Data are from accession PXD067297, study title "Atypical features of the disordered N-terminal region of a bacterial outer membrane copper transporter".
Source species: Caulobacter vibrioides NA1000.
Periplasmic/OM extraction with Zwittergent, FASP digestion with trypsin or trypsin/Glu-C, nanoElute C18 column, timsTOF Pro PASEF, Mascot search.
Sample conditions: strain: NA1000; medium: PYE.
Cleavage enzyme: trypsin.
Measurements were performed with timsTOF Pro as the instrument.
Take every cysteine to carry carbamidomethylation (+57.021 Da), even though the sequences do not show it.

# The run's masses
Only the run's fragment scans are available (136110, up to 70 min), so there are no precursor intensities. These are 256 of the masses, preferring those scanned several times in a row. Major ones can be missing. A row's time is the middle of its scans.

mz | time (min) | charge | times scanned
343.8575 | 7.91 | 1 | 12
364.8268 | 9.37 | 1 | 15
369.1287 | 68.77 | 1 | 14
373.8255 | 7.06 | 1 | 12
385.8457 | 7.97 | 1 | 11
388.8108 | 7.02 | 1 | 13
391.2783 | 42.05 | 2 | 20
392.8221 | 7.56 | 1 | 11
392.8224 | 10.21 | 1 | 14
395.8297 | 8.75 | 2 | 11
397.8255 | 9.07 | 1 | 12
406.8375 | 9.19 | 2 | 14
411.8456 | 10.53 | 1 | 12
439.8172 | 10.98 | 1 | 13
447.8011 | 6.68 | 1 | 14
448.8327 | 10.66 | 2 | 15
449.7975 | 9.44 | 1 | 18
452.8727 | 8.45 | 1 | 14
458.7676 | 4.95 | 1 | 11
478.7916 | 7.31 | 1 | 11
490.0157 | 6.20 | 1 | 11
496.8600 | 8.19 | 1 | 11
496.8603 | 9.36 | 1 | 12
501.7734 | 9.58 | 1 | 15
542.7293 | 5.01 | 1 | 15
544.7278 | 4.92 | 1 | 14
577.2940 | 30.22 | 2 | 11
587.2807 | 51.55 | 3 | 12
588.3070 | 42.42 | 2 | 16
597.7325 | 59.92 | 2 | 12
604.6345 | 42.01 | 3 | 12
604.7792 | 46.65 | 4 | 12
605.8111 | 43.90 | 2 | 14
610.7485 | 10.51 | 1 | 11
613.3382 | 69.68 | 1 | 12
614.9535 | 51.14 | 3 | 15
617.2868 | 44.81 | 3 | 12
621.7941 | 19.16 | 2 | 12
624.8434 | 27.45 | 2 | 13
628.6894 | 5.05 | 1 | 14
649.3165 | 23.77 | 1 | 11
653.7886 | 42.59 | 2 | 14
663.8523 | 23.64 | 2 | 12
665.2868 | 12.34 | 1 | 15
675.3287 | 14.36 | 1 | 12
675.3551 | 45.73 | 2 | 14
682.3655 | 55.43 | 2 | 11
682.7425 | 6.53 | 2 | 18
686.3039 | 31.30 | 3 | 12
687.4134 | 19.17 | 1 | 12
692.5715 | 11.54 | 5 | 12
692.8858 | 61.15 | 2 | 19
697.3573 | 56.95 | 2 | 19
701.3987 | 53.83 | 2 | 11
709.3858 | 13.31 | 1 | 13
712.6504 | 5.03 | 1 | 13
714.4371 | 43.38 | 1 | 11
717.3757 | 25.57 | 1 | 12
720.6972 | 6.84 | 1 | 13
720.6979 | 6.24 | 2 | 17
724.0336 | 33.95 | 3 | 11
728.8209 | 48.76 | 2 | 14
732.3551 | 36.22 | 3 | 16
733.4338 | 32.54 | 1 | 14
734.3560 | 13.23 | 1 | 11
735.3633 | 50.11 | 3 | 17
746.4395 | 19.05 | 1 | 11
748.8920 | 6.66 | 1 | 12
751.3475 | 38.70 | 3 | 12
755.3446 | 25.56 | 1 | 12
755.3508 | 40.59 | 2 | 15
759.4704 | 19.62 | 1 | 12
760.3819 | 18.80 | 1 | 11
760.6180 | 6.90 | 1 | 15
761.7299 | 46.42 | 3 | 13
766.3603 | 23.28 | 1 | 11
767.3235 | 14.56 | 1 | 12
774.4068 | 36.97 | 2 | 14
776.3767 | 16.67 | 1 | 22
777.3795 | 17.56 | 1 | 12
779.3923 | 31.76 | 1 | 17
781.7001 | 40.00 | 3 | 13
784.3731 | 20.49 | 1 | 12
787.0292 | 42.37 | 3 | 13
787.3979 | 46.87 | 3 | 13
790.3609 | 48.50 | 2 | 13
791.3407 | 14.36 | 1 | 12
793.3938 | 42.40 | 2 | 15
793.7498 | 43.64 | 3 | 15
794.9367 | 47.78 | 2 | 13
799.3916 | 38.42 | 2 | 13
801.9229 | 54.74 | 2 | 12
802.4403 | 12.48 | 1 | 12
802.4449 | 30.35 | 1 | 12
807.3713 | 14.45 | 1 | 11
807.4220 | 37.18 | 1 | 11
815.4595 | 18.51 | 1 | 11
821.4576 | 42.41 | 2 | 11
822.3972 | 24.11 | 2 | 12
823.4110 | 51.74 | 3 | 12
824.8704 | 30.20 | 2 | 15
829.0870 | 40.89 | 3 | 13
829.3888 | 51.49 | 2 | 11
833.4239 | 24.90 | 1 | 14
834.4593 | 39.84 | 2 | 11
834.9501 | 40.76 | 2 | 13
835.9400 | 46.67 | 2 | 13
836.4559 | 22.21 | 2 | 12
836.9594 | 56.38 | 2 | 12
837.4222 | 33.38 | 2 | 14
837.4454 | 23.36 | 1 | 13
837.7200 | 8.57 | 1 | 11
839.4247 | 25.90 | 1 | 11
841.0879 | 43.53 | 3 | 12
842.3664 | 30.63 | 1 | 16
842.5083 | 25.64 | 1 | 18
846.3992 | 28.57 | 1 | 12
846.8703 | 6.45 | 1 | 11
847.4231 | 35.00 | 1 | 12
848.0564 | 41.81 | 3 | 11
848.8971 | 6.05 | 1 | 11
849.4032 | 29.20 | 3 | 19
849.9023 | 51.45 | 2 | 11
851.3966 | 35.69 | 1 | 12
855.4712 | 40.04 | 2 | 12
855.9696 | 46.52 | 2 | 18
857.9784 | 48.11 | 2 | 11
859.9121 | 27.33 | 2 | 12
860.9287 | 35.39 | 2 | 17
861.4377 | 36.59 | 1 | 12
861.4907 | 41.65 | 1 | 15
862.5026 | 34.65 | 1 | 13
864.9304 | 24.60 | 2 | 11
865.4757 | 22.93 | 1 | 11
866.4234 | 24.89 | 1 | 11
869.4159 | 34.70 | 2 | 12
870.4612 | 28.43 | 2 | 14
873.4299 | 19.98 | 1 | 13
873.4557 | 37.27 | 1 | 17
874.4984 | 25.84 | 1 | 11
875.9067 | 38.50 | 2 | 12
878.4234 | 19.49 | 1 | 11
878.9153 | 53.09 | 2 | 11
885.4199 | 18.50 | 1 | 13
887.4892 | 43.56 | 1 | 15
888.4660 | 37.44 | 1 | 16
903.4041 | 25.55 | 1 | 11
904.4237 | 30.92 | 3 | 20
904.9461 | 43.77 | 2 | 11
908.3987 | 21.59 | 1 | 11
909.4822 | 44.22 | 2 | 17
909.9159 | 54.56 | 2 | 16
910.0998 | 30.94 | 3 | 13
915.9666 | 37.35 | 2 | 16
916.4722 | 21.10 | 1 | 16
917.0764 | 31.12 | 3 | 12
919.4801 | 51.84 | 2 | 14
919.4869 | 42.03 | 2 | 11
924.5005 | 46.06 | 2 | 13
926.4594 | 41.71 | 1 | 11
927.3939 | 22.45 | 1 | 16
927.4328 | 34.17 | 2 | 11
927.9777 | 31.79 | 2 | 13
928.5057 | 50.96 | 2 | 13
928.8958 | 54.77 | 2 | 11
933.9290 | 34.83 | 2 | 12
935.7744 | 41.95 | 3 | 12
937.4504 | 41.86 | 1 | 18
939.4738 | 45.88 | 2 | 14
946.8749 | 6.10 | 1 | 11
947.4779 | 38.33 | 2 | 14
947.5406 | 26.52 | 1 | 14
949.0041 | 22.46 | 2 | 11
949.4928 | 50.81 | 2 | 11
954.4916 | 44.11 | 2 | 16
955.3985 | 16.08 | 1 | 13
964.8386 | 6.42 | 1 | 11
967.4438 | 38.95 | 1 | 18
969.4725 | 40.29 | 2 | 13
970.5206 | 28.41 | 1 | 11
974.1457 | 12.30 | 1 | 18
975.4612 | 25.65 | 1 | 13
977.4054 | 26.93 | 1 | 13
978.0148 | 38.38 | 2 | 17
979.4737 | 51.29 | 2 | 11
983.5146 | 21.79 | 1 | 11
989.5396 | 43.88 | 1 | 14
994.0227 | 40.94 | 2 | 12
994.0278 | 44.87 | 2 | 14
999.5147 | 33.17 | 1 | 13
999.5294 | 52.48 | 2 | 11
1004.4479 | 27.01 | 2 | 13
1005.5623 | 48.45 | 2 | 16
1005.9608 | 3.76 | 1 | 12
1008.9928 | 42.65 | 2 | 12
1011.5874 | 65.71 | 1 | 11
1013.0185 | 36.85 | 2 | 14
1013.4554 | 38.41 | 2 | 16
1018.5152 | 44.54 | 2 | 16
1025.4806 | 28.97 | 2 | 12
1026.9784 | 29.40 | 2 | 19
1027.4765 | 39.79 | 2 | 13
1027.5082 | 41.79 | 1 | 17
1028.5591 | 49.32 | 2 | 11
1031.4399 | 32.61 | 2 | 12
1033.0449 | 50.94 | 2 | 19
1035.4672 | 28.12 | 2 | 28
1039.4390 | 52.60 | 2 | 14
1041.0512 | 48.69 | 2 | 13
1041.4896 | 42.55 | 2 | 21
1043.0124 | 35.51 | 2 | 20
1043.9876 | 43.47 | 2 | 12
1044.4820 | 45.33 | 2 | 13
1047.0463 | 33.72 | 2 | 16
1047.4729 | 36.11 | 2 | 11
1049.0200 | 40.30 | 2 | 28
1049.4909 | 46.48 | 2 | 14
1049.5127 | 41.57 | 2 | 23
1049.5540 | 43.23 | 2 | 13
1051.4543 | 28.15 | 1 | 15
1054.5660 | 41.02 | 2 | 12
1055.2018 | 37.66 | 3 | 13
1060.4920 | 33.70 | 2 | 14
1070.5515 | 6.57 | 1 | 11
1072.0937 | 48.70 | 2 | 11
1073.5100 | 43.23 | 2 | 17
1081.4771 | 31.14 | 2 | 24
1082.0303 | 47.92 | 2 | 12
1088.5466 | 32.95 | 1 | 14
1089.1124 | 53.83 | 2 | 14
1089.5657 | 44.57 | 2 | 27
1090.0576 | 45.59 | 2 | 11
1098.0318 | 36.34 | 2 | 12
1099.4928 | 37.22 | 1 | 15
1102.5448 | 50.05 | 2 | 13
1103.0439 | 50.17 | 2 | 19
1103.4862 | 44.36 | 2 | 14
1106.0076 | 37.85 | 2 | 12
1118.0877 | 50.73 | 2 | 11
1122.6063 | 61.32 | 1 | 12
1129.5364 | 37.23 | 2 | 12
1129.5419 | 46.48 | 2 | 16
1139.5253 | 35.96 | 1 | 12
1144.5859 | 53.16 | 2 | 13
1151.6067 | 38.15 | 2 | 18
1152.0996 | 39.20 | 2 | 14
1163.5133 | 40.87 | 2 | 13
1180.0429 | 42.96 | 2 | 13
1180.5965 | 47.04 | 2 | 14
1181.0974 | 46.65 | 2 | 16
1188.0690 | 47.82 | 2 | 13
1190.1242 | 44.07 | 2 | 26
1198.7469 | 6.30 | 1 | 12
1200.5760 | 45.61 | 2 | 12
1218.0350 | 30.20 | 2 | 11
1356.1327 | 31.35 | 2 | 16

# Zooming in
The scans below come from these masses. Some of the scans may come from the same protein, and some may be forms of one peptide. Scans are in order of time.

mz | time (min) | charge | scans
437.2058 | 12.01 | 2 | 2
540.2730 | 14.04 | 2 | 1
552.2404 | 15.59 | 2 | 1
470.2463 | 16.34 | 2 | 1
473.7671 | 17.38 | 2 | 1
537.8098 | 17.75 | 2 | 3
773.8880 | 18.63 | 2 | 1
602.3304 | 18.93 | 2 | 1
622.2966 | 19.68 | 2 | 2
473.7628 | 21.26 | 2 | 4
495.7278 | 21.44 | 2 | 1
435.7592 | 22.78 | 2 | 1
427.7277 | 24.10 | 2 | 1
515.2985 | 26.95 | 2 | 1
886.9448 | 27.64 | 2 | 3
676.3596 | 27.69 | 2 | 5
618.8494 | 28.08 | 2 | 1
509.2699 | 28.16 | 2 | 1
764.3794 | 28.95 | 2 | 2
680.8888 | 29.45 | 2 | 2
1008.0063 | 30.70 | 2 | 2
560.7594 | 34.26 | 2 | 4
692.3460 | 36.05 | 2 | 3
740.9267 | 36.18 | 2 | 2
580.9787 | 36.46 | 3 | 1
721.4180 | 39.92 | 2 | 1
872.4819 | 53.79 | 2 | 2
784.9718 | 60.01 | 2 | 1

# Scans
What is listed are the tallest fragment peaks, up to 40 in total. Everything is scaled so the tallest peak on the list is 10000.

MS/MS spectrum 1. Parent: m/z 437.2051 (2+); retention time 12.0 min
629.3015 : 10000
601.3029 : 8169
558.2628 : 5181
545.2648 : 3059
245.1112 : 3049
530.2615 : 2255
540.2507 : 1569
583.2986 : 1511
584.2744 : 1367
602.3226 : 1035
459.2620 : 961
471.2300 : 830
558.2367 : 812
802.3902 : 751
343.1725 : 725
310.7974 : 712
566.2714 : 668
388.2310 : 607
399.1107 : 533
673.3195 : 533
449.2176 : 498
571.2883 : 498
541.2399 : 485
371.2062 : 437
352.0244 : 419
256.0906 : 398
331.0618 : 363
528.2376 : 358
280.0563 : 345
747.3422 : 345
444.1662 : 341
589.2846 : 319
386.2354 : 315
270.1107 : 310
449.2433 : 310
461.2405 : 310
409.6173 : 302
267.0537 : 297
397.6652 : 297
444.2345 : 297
Assignments:
245.1112  y2 +PE
343.1725  b3 +RAD
471.2300  b5 +GA
558.2628  b6 +S
629.3015  b7 +A
540.2507  b6-H2O
541.2399  b6-NH3
601.3029  a7
Proposed sequence: RADGASAPE (0.95)
Protein: Small ribosomal subunit protein uS5 (rpsE, B8H4F1)

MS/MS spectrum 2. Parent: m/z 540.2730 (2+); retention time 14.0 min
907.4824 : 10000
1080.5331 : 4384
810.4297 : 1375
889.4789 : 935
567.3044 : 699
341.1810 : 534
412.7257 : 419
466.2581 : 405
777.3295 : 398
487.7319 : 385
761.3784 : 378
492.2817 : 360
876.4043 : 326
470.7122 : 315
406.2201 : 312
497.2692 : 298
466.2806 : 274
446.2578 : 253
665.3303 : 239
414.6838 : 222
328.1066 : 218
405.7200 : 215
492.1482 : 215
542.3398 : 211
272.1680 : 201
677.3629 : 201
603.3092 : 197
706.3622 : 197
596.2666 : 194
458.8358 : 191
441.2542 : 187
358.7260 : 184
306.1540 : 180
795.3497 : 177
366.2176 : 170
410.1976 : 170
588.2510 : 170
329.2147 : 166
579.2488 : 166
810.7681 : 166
Assignments:
466.2581  y4
567.3044  y5 +T
810.4297  y7 +DK
405.7200  y7(2+)
907.4824  y8 +P
777.3295  b7
876.4043  b8 +V
889.4789  y8-H2O
596.2666  b6-H2O
341.1810  int(PDK)
492.2817  int(KTYV)
Proposed sequence: GDPDKTYVGK (0.99)
Protein: Multidrug resistance efflux pump (CCNA_02174, A0A0H3CA08)

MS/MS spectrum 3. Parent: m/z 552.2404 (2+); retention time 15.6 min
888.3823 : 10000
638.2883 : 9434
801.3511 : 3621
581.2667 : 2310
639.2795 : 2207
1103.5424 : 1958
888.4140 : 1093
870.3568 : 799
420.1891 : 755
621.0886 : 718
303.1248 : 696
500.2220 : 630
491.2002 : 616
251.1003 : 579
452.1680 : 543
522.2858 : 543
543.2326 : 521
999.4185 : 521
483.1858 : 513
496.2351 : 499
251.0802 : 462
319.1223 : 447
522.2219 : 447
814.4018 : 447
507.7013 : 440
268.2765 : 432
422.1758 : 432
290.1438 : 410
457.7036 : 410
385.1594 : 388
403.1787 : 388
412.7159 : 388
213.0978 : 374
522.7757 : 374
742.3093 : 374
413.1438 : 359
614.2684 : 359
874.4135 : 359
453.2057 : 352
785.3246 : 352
Assignments:
290.1438  y2 +DR
453.2057  y3 +Y
581.2667  y5 +GA
638.2883  y6 +G
801.3511  y7 +Y
888.3823  y8 +S
999.4185  y9-NH3
543.2326  prec-H2O(2+)
251.1003  int(SY)
Proposed sequence: SQSYGGAYDR (0.99)
Protein: 17 kDa surface antigen (CCNA_01386, A0A0H3C987)

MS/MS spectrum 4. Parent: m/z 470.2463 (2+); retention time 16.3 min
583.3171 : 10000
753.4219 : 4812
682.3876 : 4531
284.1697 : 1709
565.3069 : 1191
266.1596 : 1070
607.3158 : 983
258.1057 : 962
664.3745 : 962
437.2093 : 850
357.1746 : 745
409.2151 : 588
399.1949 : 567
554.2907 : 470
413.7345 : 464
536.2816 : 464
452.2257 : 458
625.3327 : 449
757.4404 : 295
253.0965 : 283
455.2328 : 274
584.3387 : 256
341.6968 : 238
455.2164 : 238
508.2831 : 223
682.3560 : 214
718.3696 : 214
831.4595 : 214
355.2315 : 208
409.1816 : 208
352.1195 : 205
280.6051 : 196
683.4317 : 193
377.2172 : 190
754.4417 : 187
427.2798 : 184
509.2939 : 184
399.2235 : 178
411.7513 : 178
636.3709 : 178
Assignments:
284.1697  y2 +HK
399.1949  y3 +D
583.3171  y5 +LA
682.3876  y6 +V
341.6968  y6(2+)
753.4219  y7 +A
377.2172  y7(2+)
258.1057  b3 +DAA
357.1746  b4 +V
266.1596  y2-H2O
452.2257  y4-H2O
565.3069  y5-H2O
664.3745  y6-H2O
355.2315  int(AAVL)
399.2235  int(VLAD)
437.2093  int(LADH)
Proposed sequence: DAAVLADHK (0.99)
Protein: Cysteine desulfhydrase/selenocysteine lyase (CCNA_02979, A0A0H3CDL2)

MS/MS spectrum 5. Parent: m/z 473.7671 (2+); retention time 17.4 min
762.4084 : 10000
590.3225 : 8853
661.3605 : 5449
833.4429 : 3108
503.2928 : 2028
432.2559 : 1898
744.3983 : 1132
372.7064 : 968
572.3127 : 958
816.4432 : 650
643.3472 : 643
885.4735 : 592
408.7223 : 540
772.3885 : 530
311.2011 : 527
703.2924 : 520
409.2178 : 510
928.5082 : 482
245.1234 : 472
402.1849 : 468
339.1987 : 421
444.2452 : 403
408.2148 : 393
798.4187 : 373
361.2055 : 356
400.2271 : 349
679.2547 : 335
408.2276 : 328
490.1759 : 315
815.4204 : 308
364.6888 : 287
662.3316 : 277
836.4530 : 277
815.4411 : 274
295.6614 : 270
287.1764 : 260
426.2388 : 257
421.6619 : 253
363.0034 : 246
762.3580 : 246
Assignments:
432.2559  y4
503.2928  y5 +A
590.3225  y6 +S
295.6614  y6(2+)
661.3605  y7 +A
762.4084  y8 +T
833.4429  y9 +A
444.2452  b5
245.1234  y2-NH3
572.3127  y6-H2O
643.3472  y7-H2O
744.3983  y8-H2O
372.7064  y8-H2O(2+)
815.4411  y9-H2O
339.1987  b4-H2O
426.2388  b5-H2O
Proposed sequence: LATASAAVSR (0.99)
Protein: MarR-family transcriptional regulator (CCNA_02270, A0A0H3C9E7)

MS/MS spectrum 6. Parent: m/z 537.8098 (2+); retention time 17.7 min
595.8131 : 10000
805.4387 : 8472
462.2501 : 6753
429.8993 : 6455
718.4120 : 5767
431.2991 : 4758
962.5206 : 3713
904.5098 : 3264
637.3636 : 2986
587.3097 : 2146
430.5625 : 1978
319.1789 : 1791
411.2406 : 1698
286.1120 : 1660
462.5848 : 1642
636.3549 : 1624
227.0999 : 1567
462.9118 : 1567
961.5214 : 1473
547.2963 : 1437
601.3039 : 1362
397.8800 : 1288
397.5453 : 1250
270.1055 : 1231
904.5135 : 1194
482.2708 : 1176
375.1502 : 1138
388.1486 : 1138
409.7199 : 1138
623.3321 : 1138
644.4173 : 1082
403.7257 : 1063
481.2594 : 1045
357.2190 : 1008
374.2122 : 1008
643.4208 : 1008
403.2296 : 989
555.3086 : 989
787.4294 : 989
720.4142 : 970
Assignments:
431.2991  y4
718.4120  y7 +DTA
805.4387  y8 +S
403.2296  y8(2+)
904.5098  y9 +V
961.5214  y10 +G
357.2190  b4
787.4294  y8-H2O
375.1502  int(SDTA)
Proposed sequence: IGVSDTAVGKK (0.99)
Protein: Ubiquinol-cytochrome C reductase chaperone (CCNA_01429, A0A0H3C9C4)

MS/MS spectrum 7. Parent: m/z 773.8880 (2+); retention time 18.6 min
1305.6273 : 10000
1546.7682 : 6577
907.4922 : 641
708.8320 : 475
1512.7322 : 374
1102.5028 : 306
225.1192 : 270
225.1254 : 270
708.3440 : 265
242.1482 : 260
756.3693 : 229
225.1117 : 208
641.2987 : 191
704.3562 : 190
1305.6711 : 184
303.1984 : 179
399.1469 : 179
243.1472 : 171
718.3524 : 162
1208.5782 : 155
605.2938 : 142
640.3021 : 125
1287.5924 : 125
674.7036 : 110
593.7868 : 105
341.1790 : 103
Assignments:
303.1984  y3 +VGK
907.4922  y8
1208.5782  y11 +EGD
1305.6273  y12 +P
242.1482  b2 +IQ
640.3021  b6
708.3440  y13-H2O(2+)
708.8320  y13-NH3(2+)
225.1254  b2-NH3
1546.7682  prec
341.1790  int(PDK)
399.1469  int(PEGD)
605.2938  int(PDKTY)
704.3562  int(PDKTYV)
Proposed sequence: IQPEGDPDKTYVGK (0.60) / none of these (0.40)
Protein: Multidrug resistance efflux pump (CCNA_02174, A0A0H3CA08), if the peptide is right

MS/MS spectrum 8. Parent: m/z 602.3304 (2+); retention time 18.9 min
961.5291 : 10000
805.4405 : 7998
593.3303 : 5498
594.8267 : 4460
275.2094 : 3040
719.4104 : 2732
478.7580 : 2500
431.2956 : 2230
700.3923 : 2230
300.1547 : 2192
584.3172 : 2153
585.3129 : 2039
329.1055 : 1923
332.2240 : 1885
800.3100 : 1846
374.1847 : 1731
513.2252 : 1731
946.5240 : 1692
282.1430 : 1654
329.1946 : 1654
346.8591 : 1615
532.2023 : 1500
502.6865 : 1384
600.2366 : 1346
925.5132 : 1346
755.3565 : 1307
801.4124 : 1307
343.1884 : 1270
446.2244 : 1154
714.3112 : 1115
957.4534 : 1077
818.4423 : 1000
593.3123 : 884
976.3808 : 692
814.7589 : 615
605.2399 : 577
Relative to scan 6, this peptide measures about 129.04 Da heavier. Shared peaks include scan 6's y4, y8 and y10.
Assignments:
275.2094  y2 +KK
332.2240  y3 +G
431.2956  y4 +V
805.4405  y8
961.5291  y10 +GV
300.1547  b3 +EIG
700.3923  y7-H2O
282.1430  b3-H2O
755.3565  b8-H2O
593.3303  prec-H2O(2+)
Proposed sequence: EIGVSDTAVGKK (0.99)
Protein: Ubiquinol-cytochrome C reductase chaperone (CCNA_01429, A0A0H3C9C4)

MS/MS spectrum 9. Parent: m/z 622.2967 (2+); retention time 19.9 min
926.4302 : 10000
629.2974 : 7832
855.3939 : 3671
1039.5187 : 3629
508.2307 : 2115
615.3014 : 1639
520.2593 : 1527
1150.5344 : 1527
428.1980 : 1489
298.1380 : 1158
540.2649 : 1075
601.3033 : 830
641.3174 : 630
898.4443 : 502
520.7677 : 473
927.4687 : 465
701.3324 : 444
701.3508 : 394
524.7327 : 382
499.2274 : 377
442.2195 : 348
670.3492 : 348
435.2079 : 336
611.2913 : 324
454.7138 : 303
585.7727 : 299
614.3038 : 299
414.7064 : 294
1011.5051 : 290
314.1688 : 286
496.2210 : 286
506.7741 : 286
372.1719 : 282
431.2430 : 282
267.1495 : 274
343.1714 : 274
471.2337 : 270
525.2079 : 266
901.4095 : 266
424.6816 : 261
Against scan 1, the neutral mass is about 370.18 Da heavier. Recurring here: that scan's b3, b5 and b7. Shifted by that mass: scan 1's y2 to 615.3014 (y6 here).
Assignments:
615.3014  y6
901.4095  y10
343.1714  b3 +RAD
471.2337  b5 +GA
629.2974  b7 +SA
855.3939  b9 +PE
428.1980  b9(2+)
926.4302  b10 +A
1039.5187  b11 +I
520.2593  b11(2+)
611.2913  b7-H2O
454.7138  b10-H2O(2+)
1150.5344  b12-H2O
601.3033  a7
298.1380  int(APE)
314.1688  int(EAI)
540.2649  int(PEAIE)
Proposed sequence: RADGASAPEAIEG (0.99)
Protein: Small ribosomal subunit protein uS5 (rpsE, B8H4F1)

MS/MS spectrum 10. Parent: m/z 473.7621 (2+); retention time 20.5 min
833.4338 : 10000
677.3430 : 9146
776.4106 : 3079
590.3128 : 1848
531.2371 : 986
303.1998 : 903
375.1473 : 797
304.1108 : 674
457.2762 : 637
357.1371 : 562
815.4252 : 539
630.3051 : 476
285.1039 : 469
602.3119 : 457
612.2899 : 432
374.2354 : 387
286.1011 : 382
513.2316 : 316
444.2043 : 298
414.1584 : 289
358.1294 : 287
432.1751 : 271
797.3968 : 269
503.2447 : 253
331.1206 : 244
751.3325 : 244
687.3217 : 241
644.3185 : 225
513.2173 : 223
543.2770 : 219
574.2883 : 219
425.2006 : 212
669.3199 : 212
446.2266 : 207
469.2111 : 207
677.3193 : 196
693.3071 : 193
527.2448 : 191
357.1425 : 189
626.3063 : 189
Against scan 6, the neutral mass is about 128.10 Da lighter. Shifted by that mass: scan 6's y4 to 303.1998 (y3 here), y7 to 590.3128 (y6 here), y8 to 677.3430 (y7 here), y9 to 776.4106 (y8 here), y10 to 833.4338 (y9 here).
Assignments:
303.1998  y3 +VGK
374.2354  y4 +A
590.3128  y6 +DT
677.3430  y7 +S
776.4106  y8 +V
833.4338  y9 +G
644.3185  b7
457.2762  y5-H2O
815.4252  y9-H2O
626.3063  b7-H2O
286.1011  int(SDT-H2O)
304.1108  int(SDT)
375.1473  int(SDTA)
Proposed sequence: IGVSDTAVGK (0.99)
Protein: Ubiquinol-cytochrome C reductase chaperone (CCNA_01429, A0A0H3C9C4)

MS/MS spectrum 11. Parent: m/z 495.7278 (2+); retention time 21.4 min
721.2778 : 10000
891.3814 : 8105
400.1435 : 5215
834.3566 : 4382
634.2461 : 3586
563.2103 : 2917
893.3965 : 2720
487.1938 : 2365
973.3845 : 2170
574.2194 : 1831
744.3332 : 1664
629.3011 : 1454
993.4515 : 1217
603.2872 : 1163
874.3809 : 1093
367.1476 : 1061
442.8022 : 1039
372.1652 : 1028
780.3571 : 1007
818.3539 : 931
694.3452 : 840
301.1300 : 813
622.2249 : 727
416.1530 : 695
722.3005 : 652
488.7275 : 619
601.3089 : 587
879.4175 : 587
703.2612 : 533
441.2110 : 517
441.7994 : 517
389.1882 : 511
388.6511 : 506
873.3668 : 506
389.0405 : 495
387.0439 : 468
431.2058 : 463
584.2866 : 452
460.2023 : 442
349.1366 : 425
Assignments:
400.1435  y3 +HDE
563.2103  y4 +Y
634.2461  y5 +A
721.2778  y6 +S
834.3566  y7 +L
891.3814  y8 +G
703.2612  y6-H2O
873.3668  y8-H2O
301.1300  int(YH)
372.1652  int(AYH)
416.1530  int(YHD)
487.1938  int(AYHD)
Proposed sequence: VGLSAYHDE (0.99)
Protein: Cysteine desulfhydrase/selenocysteine lyase (CCNA_02979, A0A0H3CDL2)

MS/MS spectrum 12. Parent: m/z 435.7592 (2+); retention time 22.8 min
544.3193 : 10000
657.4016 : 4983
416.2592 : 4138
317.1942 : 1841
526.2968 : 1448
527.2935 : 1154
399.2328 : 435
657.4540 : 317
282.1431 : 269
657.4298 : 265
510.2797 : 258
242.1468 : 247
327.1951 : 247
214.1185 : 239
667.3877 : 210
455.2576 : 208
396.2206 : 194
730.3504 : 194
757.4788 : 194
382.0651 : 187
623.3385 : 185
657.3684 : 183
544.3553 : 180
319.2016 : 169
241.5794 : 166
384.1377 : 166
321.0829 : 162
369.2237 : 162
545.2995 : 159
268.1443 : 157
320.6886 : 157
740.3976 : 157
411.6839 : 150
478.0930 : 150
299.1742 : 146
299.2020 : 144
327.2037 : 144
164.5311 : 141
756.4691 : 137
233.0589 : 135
Assignments:
317.1942  y3 +AAR
416.2592  y4 +V
544.3193  y5 +Q
657.4016  y6 +I
756.4691  y7 +V
214.1185  b3 +GGV
327.2037  b4 +I
455.2576  b5 +Q
399.2328  y4-NH3
527.2935  y5-NH3
320.6886  y6-NH3(2+)
242.1468  int(IQ)
Proposed sequence: GGVIQVAAR (0.99)
Protein: Multidrug resistance efflux pump (CCNA_02174, A0A0H3CA08)

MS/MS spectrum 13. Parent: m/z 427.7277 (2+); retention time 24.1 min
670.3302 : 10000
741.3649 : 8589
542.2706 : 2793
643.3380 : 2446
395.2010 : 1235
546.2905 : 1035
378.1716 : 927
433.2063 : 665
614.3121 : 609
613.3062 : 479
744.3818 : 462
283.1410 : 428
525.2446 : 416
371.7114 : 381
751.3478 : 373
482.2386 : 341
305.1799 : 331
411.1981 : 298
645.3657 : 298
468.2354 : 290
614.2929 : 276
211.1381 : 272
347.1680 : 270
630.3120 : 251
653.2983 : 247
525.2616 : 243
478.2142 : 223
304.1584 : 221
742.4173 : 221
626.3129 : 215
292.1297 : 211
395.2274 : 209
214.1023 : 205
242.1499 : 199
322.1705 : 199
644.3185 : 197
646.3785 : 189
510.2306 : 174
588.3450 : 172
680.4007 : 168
Assignments:
395.2010  y3 +YGR
542.2706  y4 +F
613.3062  y5 +A
670.3302  y6 +G
741.3649  y7 +A
242.1499  b3 +LAG
378.1716  y3-NH3
525.2446  y4-NH3
653.2983  y6-NH3
347.1680  int(AGAF)
Proposed sequence: LAGAFYGR (0.99)
Protein: Ubiquinol-cytochrome C reductase chaperone (CCNA_01429, A0A0H3C9C4)

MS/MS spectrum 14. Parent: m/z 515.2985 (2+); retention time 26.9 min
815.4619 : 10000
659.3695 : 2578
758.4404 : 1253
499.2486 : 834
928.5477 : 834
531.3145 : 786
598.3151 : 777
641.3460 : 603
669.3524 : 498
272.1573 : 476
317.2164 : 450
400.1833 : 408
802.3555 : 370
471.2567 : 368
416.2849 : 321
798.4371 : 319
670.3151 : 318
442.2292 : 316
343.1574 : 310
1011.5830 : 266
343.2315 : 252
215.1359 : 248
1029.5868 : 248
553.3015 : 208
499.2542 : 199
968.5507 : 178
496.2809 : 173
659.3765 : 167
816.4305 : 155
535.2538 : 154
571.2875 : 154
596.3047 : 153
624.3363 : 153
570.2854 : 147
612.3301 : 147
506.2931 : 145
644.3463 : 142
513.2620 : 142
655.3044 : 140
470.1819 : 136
Assignments:
317.2164  y3 +VAK
416.2849  y4 +V
531.3145  y5 +D
659.3695  y6 +Q
758.4404  y7 +V
815.4619  y8 +G
928.5477  y9 +L
215.1359  b2 +TL
272.1573  b3 +G
798.4371  y8-NH3
596.3047  b6-H2O
506.2931  prec-H2O(2+)
1029.5868  prec
343.1574  int(VQD)
400.1833  int(GVQD)
442.2292  int(VQDV)
Proposed sequence: TLGVQDVVAK (0.99)
Protein: Small ribosomal subunit protein uS5 (rpsE, B8H4F1)

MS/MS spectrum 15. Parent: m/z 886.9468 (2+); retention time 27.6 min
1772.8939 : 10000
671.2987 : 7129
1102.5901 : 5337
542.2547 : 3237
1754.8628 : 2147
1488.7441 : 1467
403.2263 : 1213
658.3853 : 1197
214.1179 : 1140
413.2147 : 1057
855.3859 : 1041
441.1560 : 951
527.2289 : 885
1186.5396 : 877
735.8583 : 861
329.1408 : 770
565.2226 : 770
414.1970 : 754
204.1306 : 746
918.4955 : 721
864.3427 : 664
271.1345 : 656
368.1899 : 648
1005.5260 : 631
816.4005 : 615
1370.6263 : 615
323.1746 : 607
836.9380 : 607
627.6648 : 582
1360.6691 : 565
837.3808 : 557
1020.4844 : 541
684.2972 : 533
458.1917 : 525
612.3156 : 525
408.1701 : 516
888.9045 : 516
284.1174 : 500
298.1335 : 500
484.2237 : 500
Assignments:
204.1306  y2 +GK
403.2263  y4 +AQ
658.3853  y7 +AAI
918.4955  y9 +PY
1005.5260  y10 +S
1102.5901  y11 +P
1360.6691  y13 +EE
1488.7441  y14 +Q
214.1179  b3 +AAA
413.2147  b5 +AQ
542.2547  b6 +E
671.2987  b7 +E
855.3859  b9 +PS
1186.5396  b12 +PYA
735.8583  y14-H2O(2+)
837.3808  b9-H2O
Proposed sequence: AAAAQEEPSPYAAIAQGK (0.99)
Protein: Multidrug resistance efflux pump (CCNA_02174, A0A0H3CA08)

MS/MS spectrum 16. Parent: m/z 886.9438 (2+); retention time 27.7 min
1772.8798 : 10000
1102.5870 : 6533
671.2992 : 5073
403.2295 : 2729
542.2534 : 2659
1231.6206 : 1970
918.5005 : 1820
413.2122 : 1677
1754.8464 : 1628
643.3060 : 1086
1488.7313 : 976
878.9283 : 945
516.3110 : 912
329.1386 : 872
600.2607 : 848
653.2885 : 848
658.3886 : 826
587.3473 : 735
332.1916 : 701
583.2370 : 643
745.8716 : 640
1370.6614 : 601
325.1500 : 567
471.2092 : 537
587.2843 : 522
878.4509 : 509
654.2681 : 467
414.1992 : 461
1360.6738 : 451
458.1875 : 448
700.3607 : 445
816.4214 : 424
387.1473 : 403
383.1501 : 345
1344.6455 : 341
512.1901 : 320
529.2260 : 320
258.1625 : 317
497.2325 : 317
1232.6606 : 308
Same precursor as scan 15 and at about the same time. The peaks in common include that scan's b6, b7, y4, y7, y9, y11, y13 and y14.
Assignments:
332.1916  y3 +QGK
403.2295  y4 +A
516.3110  y5 +I
587.3473  y6 +A
658.3886  y7 +A
918.5005  y9 +PY
1102.5870  y11 +PS
1231.6206  y12 +E
1360.6738  y13 +E
1488.7313  y14 +Q
413.2122  b5
542.2534  b6 +E
671.2992  b7 +E
1370.6614  b14
653.2885  b7-H2O
654.2681  b7-NH3
643.3060  a7
1772.8798  prec
387.1473  int(QEE)
458.1875  int(AQEE)
587.2843  int(PSPYAA)
Proposed sequence: AAAAQEEPSPYAAIAQGK (0.99)
Protein: Multidrug resistance efflux pump (CCNA_02174, A0A0H3CA08)

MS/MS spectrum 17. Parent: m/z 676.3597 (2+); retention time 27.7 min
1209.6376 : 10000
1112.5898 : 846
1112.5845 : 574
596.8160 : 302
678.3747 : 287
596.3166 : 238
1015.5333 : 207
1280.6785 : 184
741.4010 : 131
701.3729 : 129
Assignments:
701.3729  y7
1015.5333  y11
1112.5898  y12 +P
1209.6376  y13 +P
1280.6785  y14 +A
596.3166  y13-H2O(2+)
596.8160  y13-NH3(2+)
Proposed sequence: AAPPGTGVIAGGPMR (0.90)
Protein: Small ribosomal subunit protein uS5 (rpsE, B8H4F1)

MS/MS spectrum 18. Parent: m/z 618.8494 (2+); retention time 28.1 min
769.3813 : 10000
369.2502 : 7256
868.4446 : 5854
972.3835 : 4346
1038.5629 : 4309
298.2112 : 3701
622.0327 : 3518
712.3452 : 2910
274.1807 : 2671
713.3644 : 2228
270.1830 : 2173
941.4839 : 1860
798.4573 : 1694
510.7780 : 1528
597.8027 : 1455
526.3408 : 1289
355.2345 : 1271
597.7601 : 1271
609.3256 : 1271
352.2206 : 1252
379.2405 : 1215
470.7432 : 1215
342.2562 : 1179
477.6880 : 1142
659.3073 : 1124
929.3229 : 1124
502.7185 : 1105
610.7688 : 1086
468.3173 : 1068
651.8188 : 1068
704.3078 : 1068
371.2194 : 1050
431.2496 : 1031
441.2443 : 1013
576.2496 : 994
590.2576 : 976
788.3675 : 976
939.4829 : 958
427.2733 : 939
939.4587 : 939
Assignments:
769.3813  y7
868.4446  y8 +V
939.4829  y9 +A
1038.5629  y10 +V
298.2112  b3 +VVV
369.2502  b4 +A
468.3173  b5 +V
510.7780  y10-H2O(2+)
Proposed sequence: VVVAVGPEPDVR (0.90)
Protein: Molybdopterin-guanine dinucleotide biosynthesis protein A (CCNA_00019, A0A0H3C2J2)

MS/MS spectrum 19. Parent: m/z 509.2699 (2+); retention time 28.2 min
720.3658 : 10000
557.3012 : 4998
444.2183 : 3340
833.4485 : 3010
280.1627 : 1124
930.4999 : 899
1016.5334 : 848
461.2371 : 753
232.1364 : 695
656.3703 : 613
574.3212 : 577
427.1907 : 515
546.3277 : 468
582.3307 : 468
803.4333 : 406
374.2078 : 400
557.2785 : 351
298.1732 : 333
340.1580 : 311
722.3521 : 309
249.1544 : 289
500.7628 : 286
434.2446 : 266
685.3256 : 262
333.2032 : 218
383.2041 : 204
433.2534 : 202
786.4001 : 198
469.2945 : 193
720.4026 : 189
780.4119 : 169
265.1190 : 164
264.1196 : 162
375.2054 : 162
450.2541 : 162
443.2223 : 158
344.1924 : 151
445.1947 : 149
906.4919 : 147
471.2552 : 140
Assignments:
232.1364  y2 +GR
444.2183  y4 +PD
557.3012  y5 +L
720.3658  y6 +Y
833.4485  y7 +I
930.4999  y8 +P
298.1732  b3 +SPI
461.2371  b4 +Y
574.3212  b5 +L
786.4001  b7 +PD
427.1907  y4-NH3
280.1627  b3-H2O
443.2223  b4-H2O
546.3277  a5
374.2078  int(PIY)
Proposed sequence: SPIYLPDGR (0.99)
Protein: 17 kDa surface antigen (CCNA_01386, A0A0H3C987)

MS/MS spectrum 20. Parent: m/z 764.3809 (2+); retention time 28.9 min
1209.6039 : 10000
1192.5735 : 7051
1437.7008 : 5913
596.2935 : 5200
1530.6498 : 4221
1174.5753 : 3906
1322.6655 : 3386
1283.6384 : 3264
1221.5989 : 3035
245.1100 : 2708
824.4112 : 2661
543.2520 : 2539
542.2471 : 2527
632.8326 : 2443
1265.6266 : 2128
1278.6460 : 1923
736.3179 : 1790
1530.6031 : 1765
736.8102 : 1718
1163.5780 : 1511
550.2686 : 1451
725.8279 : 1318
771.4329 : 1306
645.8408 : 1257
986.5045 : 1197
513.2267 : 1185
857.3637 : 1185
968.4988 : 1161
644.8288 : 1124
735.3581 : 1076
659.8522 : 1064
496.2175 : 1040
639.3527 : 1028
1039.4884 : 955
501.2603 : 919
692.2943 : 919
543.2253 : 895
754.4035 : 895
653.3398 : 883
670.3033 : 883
Assignments:
245.1100  y2 +PE
542.2471  y5 +PEA
670.3033  y7 +GA
771.4329  b8
986.5045  b11 +SGA
1283.6384  b14 +PEA
968.4988  b11-H2O
1265.6266  b14-H2O
Proposed sequence: TATVSPITSGAPEAPE (0.80) / none of these (0.20)
Protein: MarR-family transcriptional regulator (CCNA_02270, A0A0H3C9E7), if the peptide is right

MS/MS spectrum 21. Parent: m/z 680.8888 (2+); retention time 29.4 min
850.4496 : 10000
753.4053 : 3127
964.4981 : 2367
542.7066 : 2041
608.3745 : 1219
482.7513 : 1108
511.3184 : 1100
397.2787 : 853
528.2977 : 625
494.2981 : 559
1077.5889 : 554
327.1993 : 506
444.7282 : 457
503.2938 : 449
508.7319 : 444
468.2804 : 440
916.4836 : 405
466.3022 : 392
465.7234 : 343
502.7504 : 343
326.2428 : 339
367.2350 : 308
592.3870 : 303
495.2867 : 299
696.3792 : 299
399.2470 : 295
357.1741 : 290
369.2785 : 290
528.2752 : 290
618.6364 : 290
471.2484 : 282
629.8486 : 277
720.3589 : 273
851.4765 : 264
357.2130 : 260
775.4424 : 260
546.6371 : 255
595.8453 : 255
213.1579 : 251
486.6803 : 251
Assignments:
528.2977  y5
753.4053  y8 +PGA
850.4496  y9 +P
964.4981  y10 +N
482.7513  y10(2+)
1077.5889  y11 +L
397.2787  b4
511.3184  b5 +N
608.3745  b6 +P
494.2981  b5-NH3
213.1579  int(LV)
326.2428  int(LVL)
Proposed sequence: ALVLNPPGAGPQAR (0.90)
Protein: Cysteine desulfhydrase/selenocysteine lyase (CCNA_02979, A0A0H3CDL2)

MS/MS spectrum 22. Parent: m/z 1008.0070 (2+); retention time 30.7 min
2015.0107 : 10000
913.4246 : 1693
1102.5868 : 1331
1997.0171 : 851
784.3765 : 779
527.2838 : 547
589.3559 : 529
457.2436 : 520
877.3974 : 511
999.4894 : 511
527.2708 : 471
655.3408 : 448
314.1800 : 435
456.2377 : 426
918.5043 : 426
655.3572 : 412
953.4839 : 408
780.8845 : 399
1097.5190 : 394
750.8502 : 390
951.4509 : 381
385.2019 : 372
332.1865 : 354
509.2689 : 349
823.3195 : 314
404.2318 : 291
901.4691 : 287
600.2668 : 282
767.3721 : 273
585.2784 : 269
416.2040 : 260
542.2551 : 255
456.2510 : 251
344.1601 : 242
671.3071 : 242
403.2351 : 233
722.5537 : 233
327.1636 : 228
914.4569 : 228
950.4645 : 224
Against scan 15, this peptide measures about 242.12 Da heavier. Shared peaks include scan 15's y4, y9 and y11. Shifted by that mass: scan 15's b5 to 655.3408 (b7 here), b6 to 784.3765 (b8 here), b7 to 913.4246 (b9 here), b9 to 1097.5190 (b11 here).
Assignments:
332.1865  y3 +QGK
403.2351  y4 +A
918.5043  y9
1102.5868  y11 +PS
951.4509  y19(2+)
385.2019  b4
456.2510  b5 +A
527.2838  b6 +A
655.3408  b7 +Q
784.3765  b8 +E
913.4246  b9 +E
1097.5190  b11 +PS
314.1800  y3-H2O
901.4691  y9-NH3
509.2689  b6-H2O
767.3721  b8-NH3
999.4894  prec-NH3(2+)
2015.0107  prec
Proposed sequence: LEAAAAQEEPSPYAAIAQGK (0.99)
Protein: Multidrug resistance efflux pump (CCNA_02174, A0A0H3CA08)

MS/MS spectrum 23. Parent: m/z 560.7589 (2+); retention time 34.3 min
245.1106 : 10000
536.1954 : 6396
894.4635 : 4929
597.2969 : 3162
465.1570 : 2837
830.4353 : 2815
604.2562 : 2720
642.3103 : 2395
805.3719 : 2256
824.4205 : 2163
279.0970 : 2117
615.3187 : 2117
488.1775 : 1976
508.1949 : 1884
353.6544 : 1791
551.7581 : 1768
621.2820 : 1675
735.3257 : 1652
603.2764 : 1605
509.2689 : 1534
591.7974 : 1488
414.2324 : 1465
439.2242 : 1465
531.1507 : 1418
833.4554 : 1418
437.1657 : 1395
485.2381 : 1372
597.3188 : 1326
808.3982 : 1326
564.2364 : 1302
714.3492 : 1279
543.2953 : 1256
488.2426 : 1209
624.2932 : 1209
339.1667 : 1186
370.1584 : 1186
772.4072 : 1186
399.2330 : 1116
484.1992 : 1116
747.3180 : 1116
Assignments:
245.1106  y2 +PE
465.1570  b4
536.1954  b5 +A
437.1657  a4
551.7581  prec-H2O(2+)
Proposed sequence: AYDDAIGGLPE (0.60) / none of these (0.40)
Protein: Ubiquinol-cytochrome C reductase chaperone (CCNA_01429, A0A0H3C9C4), if the peptide is right

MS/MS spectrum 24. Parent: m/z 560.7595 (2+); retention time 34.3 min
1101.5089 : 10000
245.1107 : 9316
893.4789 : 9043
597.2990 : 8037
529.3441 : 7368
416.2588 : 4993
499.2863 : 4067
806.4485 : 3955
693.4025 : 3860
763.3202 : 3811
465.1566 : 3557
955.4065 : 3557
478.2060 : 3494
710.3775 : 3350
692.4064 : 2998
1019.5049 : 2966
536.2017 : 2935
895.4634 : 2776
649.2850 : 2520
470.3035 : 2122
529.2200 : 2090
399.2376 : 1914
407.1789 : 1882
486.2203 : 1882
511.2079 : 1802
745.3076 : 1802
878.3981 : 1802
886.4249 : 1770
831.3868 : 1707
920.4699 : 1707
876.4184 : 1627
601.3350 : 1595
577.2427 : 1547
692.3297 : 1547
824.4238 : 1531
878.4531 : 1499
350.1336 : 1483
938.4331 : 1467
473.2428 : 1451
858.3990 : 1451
Assignments:
245.1107  y2 +PE
886.4249  y9
350.1336  b3 +AYD
465.1566  b4 +D
536.2017  b5 +A
649.2850  b6 +I
763.3202  b8 +GG
876.4184  b9 +L
745.3076  b8-H2O
858.3990  b9-H2O
Proposed sequence: AYDDAIGGLPE (0.99)
Protein: Ubiquinol-cytochrome C reductase chaperone (CCNA_01429, A0A0H3C9C4)

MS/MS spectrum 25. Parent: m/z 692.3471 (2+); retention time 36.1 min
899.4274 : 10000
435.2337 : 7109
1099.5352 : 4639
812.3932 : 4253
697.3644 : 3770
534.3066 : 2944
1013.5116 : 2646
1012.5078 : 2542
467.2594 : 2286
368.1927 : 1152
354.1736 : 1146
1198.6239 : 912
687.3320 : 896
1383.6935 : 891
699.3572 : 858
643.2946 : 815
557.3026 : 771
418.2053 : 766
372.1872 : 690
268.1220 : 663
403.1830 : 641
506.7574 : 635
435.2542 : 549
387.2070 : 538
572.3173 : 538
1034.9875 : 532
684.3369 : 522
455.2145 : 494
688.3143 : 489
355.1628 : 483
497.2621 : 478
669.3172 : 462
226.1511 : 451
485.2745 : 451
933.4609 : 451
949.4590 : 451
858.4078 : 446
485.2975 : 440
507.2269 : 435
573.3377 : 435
Assignments:
435.2337  y3 +PYR
534.3066  y4 +V
697.3644  y5 +Y
812.3932  y6 +D
899.4274  y7 +S
1012.5078  y8 +L
506.7574  y8(2+)
1099.5352  y9 +S
1198.6239  y10 +V
372.1872  b4
485.2745  b5 +L
687.3320  b7 +SD
949.4590  b9 +YV
418.2053  y3-NH3
354.1736  b4-H2O
355.1628  b4-NH3
467.2594  b5-H2O
669.3172  b7-H2O
1383.6935  prec
403.1830  int(SLSD)
1013.5116  y8 iso1
Proposed sequence: ANVSLSDYVPYR (0.99)
Protein: MarR-family transcriptional regulator (CCNA_02270, A0A0H3C9E7)

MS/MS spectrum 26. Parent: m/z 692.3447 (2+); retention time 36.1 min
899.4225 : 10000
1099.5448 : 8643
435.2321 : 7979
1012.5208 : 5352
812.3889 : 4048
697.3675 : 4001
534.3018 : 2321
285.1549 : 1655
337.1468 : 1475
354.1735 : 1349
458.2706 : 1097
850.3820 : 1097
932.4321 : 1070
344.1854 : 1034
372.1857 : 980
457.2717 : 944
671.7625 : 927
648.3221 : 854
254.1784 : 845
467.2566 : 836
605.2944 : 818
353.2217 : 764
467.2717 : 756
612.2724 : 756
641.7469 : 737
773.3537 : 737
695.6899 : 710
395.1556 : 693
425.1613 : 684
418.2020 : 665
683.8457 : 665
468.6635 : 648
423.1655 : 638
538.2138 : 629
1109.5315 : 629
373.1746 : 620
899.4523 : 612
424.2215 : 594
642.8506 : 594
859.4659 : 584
Same precursor as scan 25 and at about the same time. Recurring here: scan 25's b4, y3, y4, y5, y6, y7, y8 and y9.
Assignments:
435.2321  y3 +PYR
534.3018  y4 +V
697.3675  y5 +Y
812.3889  y6 +D
899.4225  y7 +S
1012.5208  y8 +L
1099.5448  y9 +S
285.1549  b3 +ANV
372.1857  b4 +S
850.3820  b8
418.2020  y3-NH3
648.3221  y11-NH3(2+)
354.1735  b4-H2O
467.2566  b5-H2O
932.4321  b9-NH3
683.8457  prec-NH3(2+)
Proposed sequence: ANVSLSDYVPYR (0.99)
Protein: MarR-family transcriptional regulator (CCNA_02270, A0A0H3C9E7)

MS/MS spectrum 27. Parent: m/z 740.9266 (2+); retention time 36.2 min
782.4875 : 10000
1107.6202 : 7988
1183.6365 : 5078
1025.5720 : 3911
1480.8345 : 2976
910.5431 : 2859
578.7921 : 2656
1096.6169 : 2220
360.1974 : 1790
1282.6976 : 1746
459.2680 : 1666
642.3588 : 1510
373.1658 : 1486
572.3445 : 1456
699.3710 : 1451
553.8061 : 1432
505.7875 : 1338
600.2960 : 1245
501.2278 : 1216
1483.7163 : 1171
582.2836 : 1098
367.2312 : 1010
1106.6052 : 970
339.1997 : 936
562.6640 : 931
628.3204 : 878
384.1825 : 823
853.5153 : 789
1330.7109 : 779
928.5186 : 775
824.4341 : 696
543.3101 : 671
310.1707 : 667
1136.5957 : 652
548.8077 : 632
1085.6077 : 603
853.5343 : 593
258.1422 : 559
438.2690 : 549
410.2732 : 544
Assignments:
360.1974  y3 +GQR
459.2680  y4 +V
572.3445  y5 +L
782.4875  y7 +PL
853.5343  y8 +A
910.5431  y9 +G
1025.5720  y10 +D
1096.6169  y11 +A
548.8077  y11(2+)
1183.6365  y12 +S
1282.6976  y13 +V
628.3204  b7
699.3710  b8 +A
367.2312  b4-H2O
438.2690  b5-H2O
1480.8345  prec
258.1422  int(VSA)
339.1997  int(GAPL)
Proposed sequence: VVVSADGAPLLVGQR (0.99)
Protein: Multidrug resistance efflux pump (CCNA_02174, A0A0H3CA08)

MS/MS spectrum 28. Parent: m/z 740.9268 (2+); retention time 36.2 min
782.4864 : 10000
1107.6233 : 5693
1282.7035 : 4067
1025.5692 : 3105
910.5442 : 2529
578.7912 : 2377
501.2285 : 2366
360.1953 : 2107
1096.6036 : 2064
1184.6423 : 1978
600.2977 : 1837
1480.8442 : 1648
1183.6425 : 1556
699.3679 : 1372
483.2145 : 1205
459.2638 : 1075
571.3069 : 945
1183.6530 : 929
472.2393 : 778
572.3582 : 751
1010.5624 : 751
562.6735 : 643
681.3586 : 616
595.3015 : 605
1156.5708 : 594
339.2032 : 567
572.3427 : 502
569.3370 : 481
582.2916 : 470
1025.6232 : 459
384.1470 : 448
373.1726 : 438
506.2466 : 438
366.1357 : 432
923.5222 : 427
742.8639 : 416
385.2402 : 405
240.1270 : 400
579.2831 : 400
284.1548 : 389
The same precursor as scan 27 and at about the same time. The peaks in common include that scan's y4, y5, y7, y9, y10, y11, y12 and y13.
Assignments:
360.1953  y3 +GQR
459.2638  y4 +V
572.3582  y5 +L
782.4864  y7 +PL
910.5442  y9 +GA
1025.5692  y10 +D
1096.6036  y11 +A
1183.6425  y12 +S
1282.7035  y13 +V
385.2402  b4
571.3069  b6 +AD
699.3679  b8 +GA
681.3586  b8-H2O
1480.8442  prec
339.2032  int(GAPL)
373.1726  int(VSAD)
1184.6423  y12 iso1
Proposed sequence: VVVSADGAPLLVGQR (0.99)
Protein: Multidrug resistance efflux pump (CCNA_02174, A0A0H3CA08)

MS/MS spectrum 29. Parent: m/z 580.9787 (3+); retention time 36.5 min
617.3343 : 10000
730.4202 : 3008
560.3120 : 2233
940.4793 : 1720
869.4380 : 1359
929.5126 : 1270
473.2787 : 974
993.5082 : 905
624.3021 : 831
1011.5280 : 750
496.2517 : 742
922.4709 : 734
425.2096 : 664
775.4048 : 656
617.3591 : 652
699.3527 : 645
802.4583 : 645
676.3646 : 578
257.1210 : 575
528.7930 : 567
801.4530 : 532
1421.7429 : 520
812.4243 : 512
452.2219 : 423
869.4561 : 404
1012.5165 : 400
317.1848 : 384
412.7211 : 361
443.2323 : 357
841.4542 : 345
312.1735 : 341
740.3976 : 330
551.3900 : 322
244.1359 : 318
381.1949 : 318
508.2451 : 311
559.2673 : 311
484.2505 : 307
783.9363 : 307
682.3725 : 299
Assignments:
473.2787  y5
560.3120  y6 +S
617.3343  y7 +G
730.4202  y8 +I
801.4530  y9 +A
929.5126  y11 +GA
443.2323  b6
699.3527  b10
812.4243  b11 +I
869.4561  b12 +G
940.4793  b13 +A
1011.5280  b14 +A
425.2096  b6-H2O
496.2517  b7-H2O
624.3021  b9-H2O
922.4709  b13-H2O
993.5082  b14-H2O
841.4542  a12
Proposed sequence: GTGGGLAGAGIGAAIGSGVAAR (0.90)
Protein: 17 kDa surface antigen (CCNA_01386, A0A0H3C987)

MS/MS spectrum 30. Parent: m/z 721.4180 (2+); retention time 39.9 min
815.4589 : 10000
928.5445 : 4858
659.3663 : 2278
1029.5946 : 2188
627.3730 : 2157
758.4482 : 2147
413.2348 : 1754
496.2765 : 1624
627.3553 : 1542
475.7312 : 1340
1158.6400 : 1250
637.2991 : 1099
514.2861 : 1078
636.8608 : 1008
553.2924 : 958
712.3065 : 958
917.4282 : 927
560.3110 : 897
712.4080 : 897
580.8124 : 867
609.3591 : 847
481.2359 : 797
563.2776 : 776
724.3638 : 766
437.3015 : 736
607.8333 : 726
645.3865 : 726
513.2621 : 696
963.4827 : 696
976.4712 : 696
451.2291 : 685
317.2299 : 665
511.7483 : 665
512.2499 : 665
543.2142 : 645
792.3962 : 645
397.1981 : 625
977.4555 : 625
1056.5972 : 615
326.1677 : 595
Against scan 14, the neutral mass is about 412.24 Da heavier. Recurring here: scan 14's y6, y7, y8 and y9. Shifted by that mass: that scan's b2 to 627.3730 (b6 here).
Assignments:
659.3663  y6
758.4482  y7 +V
815.4589  y8 +G
928.5445  y9 +L
1029.5946  y10 +T
1158.6400  y11 +E
413.2348  b4
514.2861  b5 +T
627.3730  b6 +L
627.3553  y12-H2O(2+)
496.2765  b5-H2O
609.3591  b6-H2O
712.4080  prec-H2O(2+)
Proposed sequence: AVLETLGVQDVVAK (0.90)
Protein: Small ribosomal subunit protein uS5 (rpsE, B8H4F1)

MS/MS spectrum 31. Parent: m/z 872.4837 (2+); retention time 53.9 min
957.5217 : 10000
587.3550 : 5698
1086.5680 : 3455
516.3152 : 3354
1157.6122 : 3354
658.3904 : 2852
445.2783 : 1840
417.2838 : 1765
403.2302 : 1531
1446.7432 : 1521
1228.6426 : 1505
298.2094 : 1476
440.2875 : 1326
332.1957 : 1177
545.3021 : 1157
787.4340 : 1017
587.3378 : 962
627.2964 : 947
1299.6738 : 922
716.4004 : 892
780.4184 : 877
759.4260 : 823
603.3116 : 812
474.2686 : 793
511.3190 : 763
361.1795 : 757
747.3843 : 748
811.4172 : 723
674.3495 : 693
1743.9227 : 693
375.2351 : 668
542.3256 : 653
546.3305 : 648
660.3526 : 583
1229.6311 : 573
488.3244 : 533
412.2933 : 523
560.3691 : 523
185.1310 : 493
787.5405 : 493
Assignments: -
Proposed sequence: none found

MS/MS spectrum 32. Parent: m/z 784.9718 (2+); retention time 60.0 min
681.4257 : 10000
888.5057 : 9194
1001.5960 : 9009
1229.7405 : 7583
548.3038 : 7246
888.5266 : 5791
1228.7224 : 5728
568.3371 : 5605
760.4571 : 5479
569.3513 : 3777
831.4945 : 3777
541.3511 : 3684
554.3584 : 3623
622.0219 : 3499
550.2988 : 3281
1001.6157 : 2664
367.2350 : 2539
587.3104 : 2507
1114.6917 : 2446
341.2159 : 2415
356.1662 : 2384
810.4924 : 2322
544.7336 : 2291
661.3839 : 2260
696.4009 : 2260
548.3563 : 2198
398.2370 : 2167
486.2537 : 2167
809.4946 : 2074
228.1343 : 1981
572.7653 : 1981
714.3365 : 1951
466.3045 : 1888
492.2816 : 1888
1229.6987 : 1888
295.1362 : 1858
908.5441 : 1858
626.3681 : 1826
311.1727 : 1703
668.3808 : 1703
Assignments:
548.3038  y6
661.3839  y7 +I
760.4571  y8 +V
831.4945  y9 +A
888.5057  y10 +G
1001.5960  y11 +L
1114.6917  y12 +L
1228.7224  y14 +GG
228.1343  b3 +GAV
341.2159  b4 +L
398.2370  b5 +G
568.3371  b7 +GL
681.4257  b8 +L
809.4946  b10 +GA
908.5441  b11 +V
Proposed sequence: GAVLGGLLGAVIGSSIGK (0.99)
Protein: 17 kDa surface antigen (CCNA_01386, A0A0H3C987)

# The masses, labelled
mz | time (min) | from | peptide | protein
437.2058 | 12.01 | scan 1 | RADGASAPE | rpsE
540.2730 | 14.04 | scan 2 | GDPDKTYVGK | Multidrug resistance efflux pump (A0A0H3CA08)
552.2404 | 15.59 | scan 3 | SQSYGGAYDR | 17 kDa surface antigen (A0A0H3C987)
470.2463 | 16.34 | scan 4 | DAAVLADHK | Cysteine desulfhydrase/selenocysteine lyase (A0A0H3CDL2)
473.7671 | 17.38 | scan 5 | LATASAAVSR | MarR-family transcriptional regulator (A0A0H3C9E7)
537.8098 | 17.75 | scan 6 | IGVSDTAVGKK | Ubiquinol-cytochrome C reductase chaperone (A0A0H3C9C4)
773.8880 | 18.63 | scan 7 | IQPEGDPDKTYVGK (uncertain) | Multidrug resistance efflux pump (A0A0H3CA08), if the peptide is right
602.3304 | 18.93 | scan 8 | EIGVSDTAVGKK | Ubiquinol-cytochrome C reductase chaperone (A0A0H3C9C4)
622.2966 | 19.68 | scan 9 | RADGASAPEAIEG | rpsE
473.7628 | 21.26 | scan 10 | IGVSDTAVGK | Ubiquinol-cytochrome C reductase chaperone (A0A0H3C9C4)
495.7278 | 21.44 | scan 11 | VGLSAYHDE | Cysteine desulfhydrase/selenocysteine lyase (A0A0H3CDL2)
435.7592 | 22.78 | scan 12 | GGVIQVAAR | Multidrug resistance efflux pump (A0A0H3CA08)
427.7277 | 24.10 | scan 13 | LAGAFYGR | Ubiquinol-cytochrome C reductase chaperone (A0A0H3C9C4)
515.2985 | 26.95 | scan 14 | TLGVQDVVAK | rpsE
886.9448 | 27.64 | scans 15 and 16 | AAAAQEEPSPYAAIAQGK | Multidrug resistance efflux pump (A0A0H3CA08)
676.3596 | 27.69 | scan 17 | AAPPGTGVIAGGPMR | rpsE
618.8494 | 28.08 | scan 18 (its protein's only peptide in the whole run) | VVVAVGPEPDVR | Molybdopterin-guanine dinucleotide biosynthesis protein A (A0A0H3C2J2) (rests on one peptide)
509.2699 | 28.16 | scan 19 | SPIYLPDGR | 17 kDa surface antigen (A0A0H3C987)
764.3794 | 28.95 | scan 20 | TATVSPITSGAPEAPE (uncertain) | MarR-family transcriptional regulator (A0A0H3C9E7), if the peptide is right
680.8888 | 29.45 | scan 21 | ALVLNPPGAGPQAR | Cysteine desulfhydrase/selenocysteine lyase (A0A0H3CDL2)
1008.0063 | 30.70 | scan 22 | LEAAAAQEEPSPYAAIAQGK | Multidrug resistance efflux pump (A0A0H3CA08)
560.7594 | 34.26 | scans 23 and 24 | AYDDAIGGLPE | Ubiquinol-cytochrome C reductase chaperone (A0A0H3C9C4)
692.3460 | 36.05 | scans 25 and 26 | ANVSLSDYVPYR | MarR-family transcriptional regulator (A0A0H3C9E7)
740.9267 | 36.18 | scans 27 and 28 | VVVSADGAPLLVGQR | Multidrug resistance efflux pump (A0A0H3CA08)
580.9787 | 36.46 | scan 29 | GTGGGLAGAGIGAAIGSGVAAR | 17 kDa surface antigen (A0A0H3C987)
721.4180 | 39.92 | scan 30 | AVLETLGVQDVVAK | rpsE
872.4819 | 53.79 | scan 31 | no label | -
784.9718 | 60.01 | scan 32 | GAVLGGLLGAVIGSSIGK | 17 kDa surface antigen (A0A0H3C987)

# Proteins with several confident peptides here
- Scans 1, 9, 14, 17 and 30: 5 peptides of Small ribosomal subunit protein uS5 (rpsE, B8H4F1). These scans cover residues 119-147 and 189-201 of its 201 residues.
- Scans 2, 12, 15, 16, 22, 27 and 28: 5 peptides of Multidrug resistance efflux pump (CCNA_02174, A0A0H3CA08). These scans cover residues 38-57, 62-70, 251-260 and 289-303 of its 334 residues. Scan 7 may belong here too.
- Scans 3, 19, 29 and 32: 4 peptides of 17 kDa surface antigen (CCNA_01386, A0A0H3C987). These scans cover residues 40-49, 65-86, 92-109 and 185-193 of its 213 residues.
- Scans 4, 11 and 21: 3 peptides of Cysteine desulfhydrase/selenocysteine lyase (CCNA_02979, A0A0H3CDL2). These scans cover residues 51-59, 328-341 and 373-381 of its 394 residues.
- Scans 5, 25 and 26: 2 peptides of MarR-family transcriptional regulator (CCNA_02270, A0A0H3C9E7). These scans cover residues 18-39 of its 169 residues. Scan 20 may belong here too.
- Scans 6, 8, 10, 13 and 24: 5 peptides of Ubiquinol-cytochrome C reductase chaperone (CCNA_01429, A0A0H3C9C4). These scans cover residues 88-99, 103-110 and 113-123 of its 176 residues. Scan 23 may belong here too.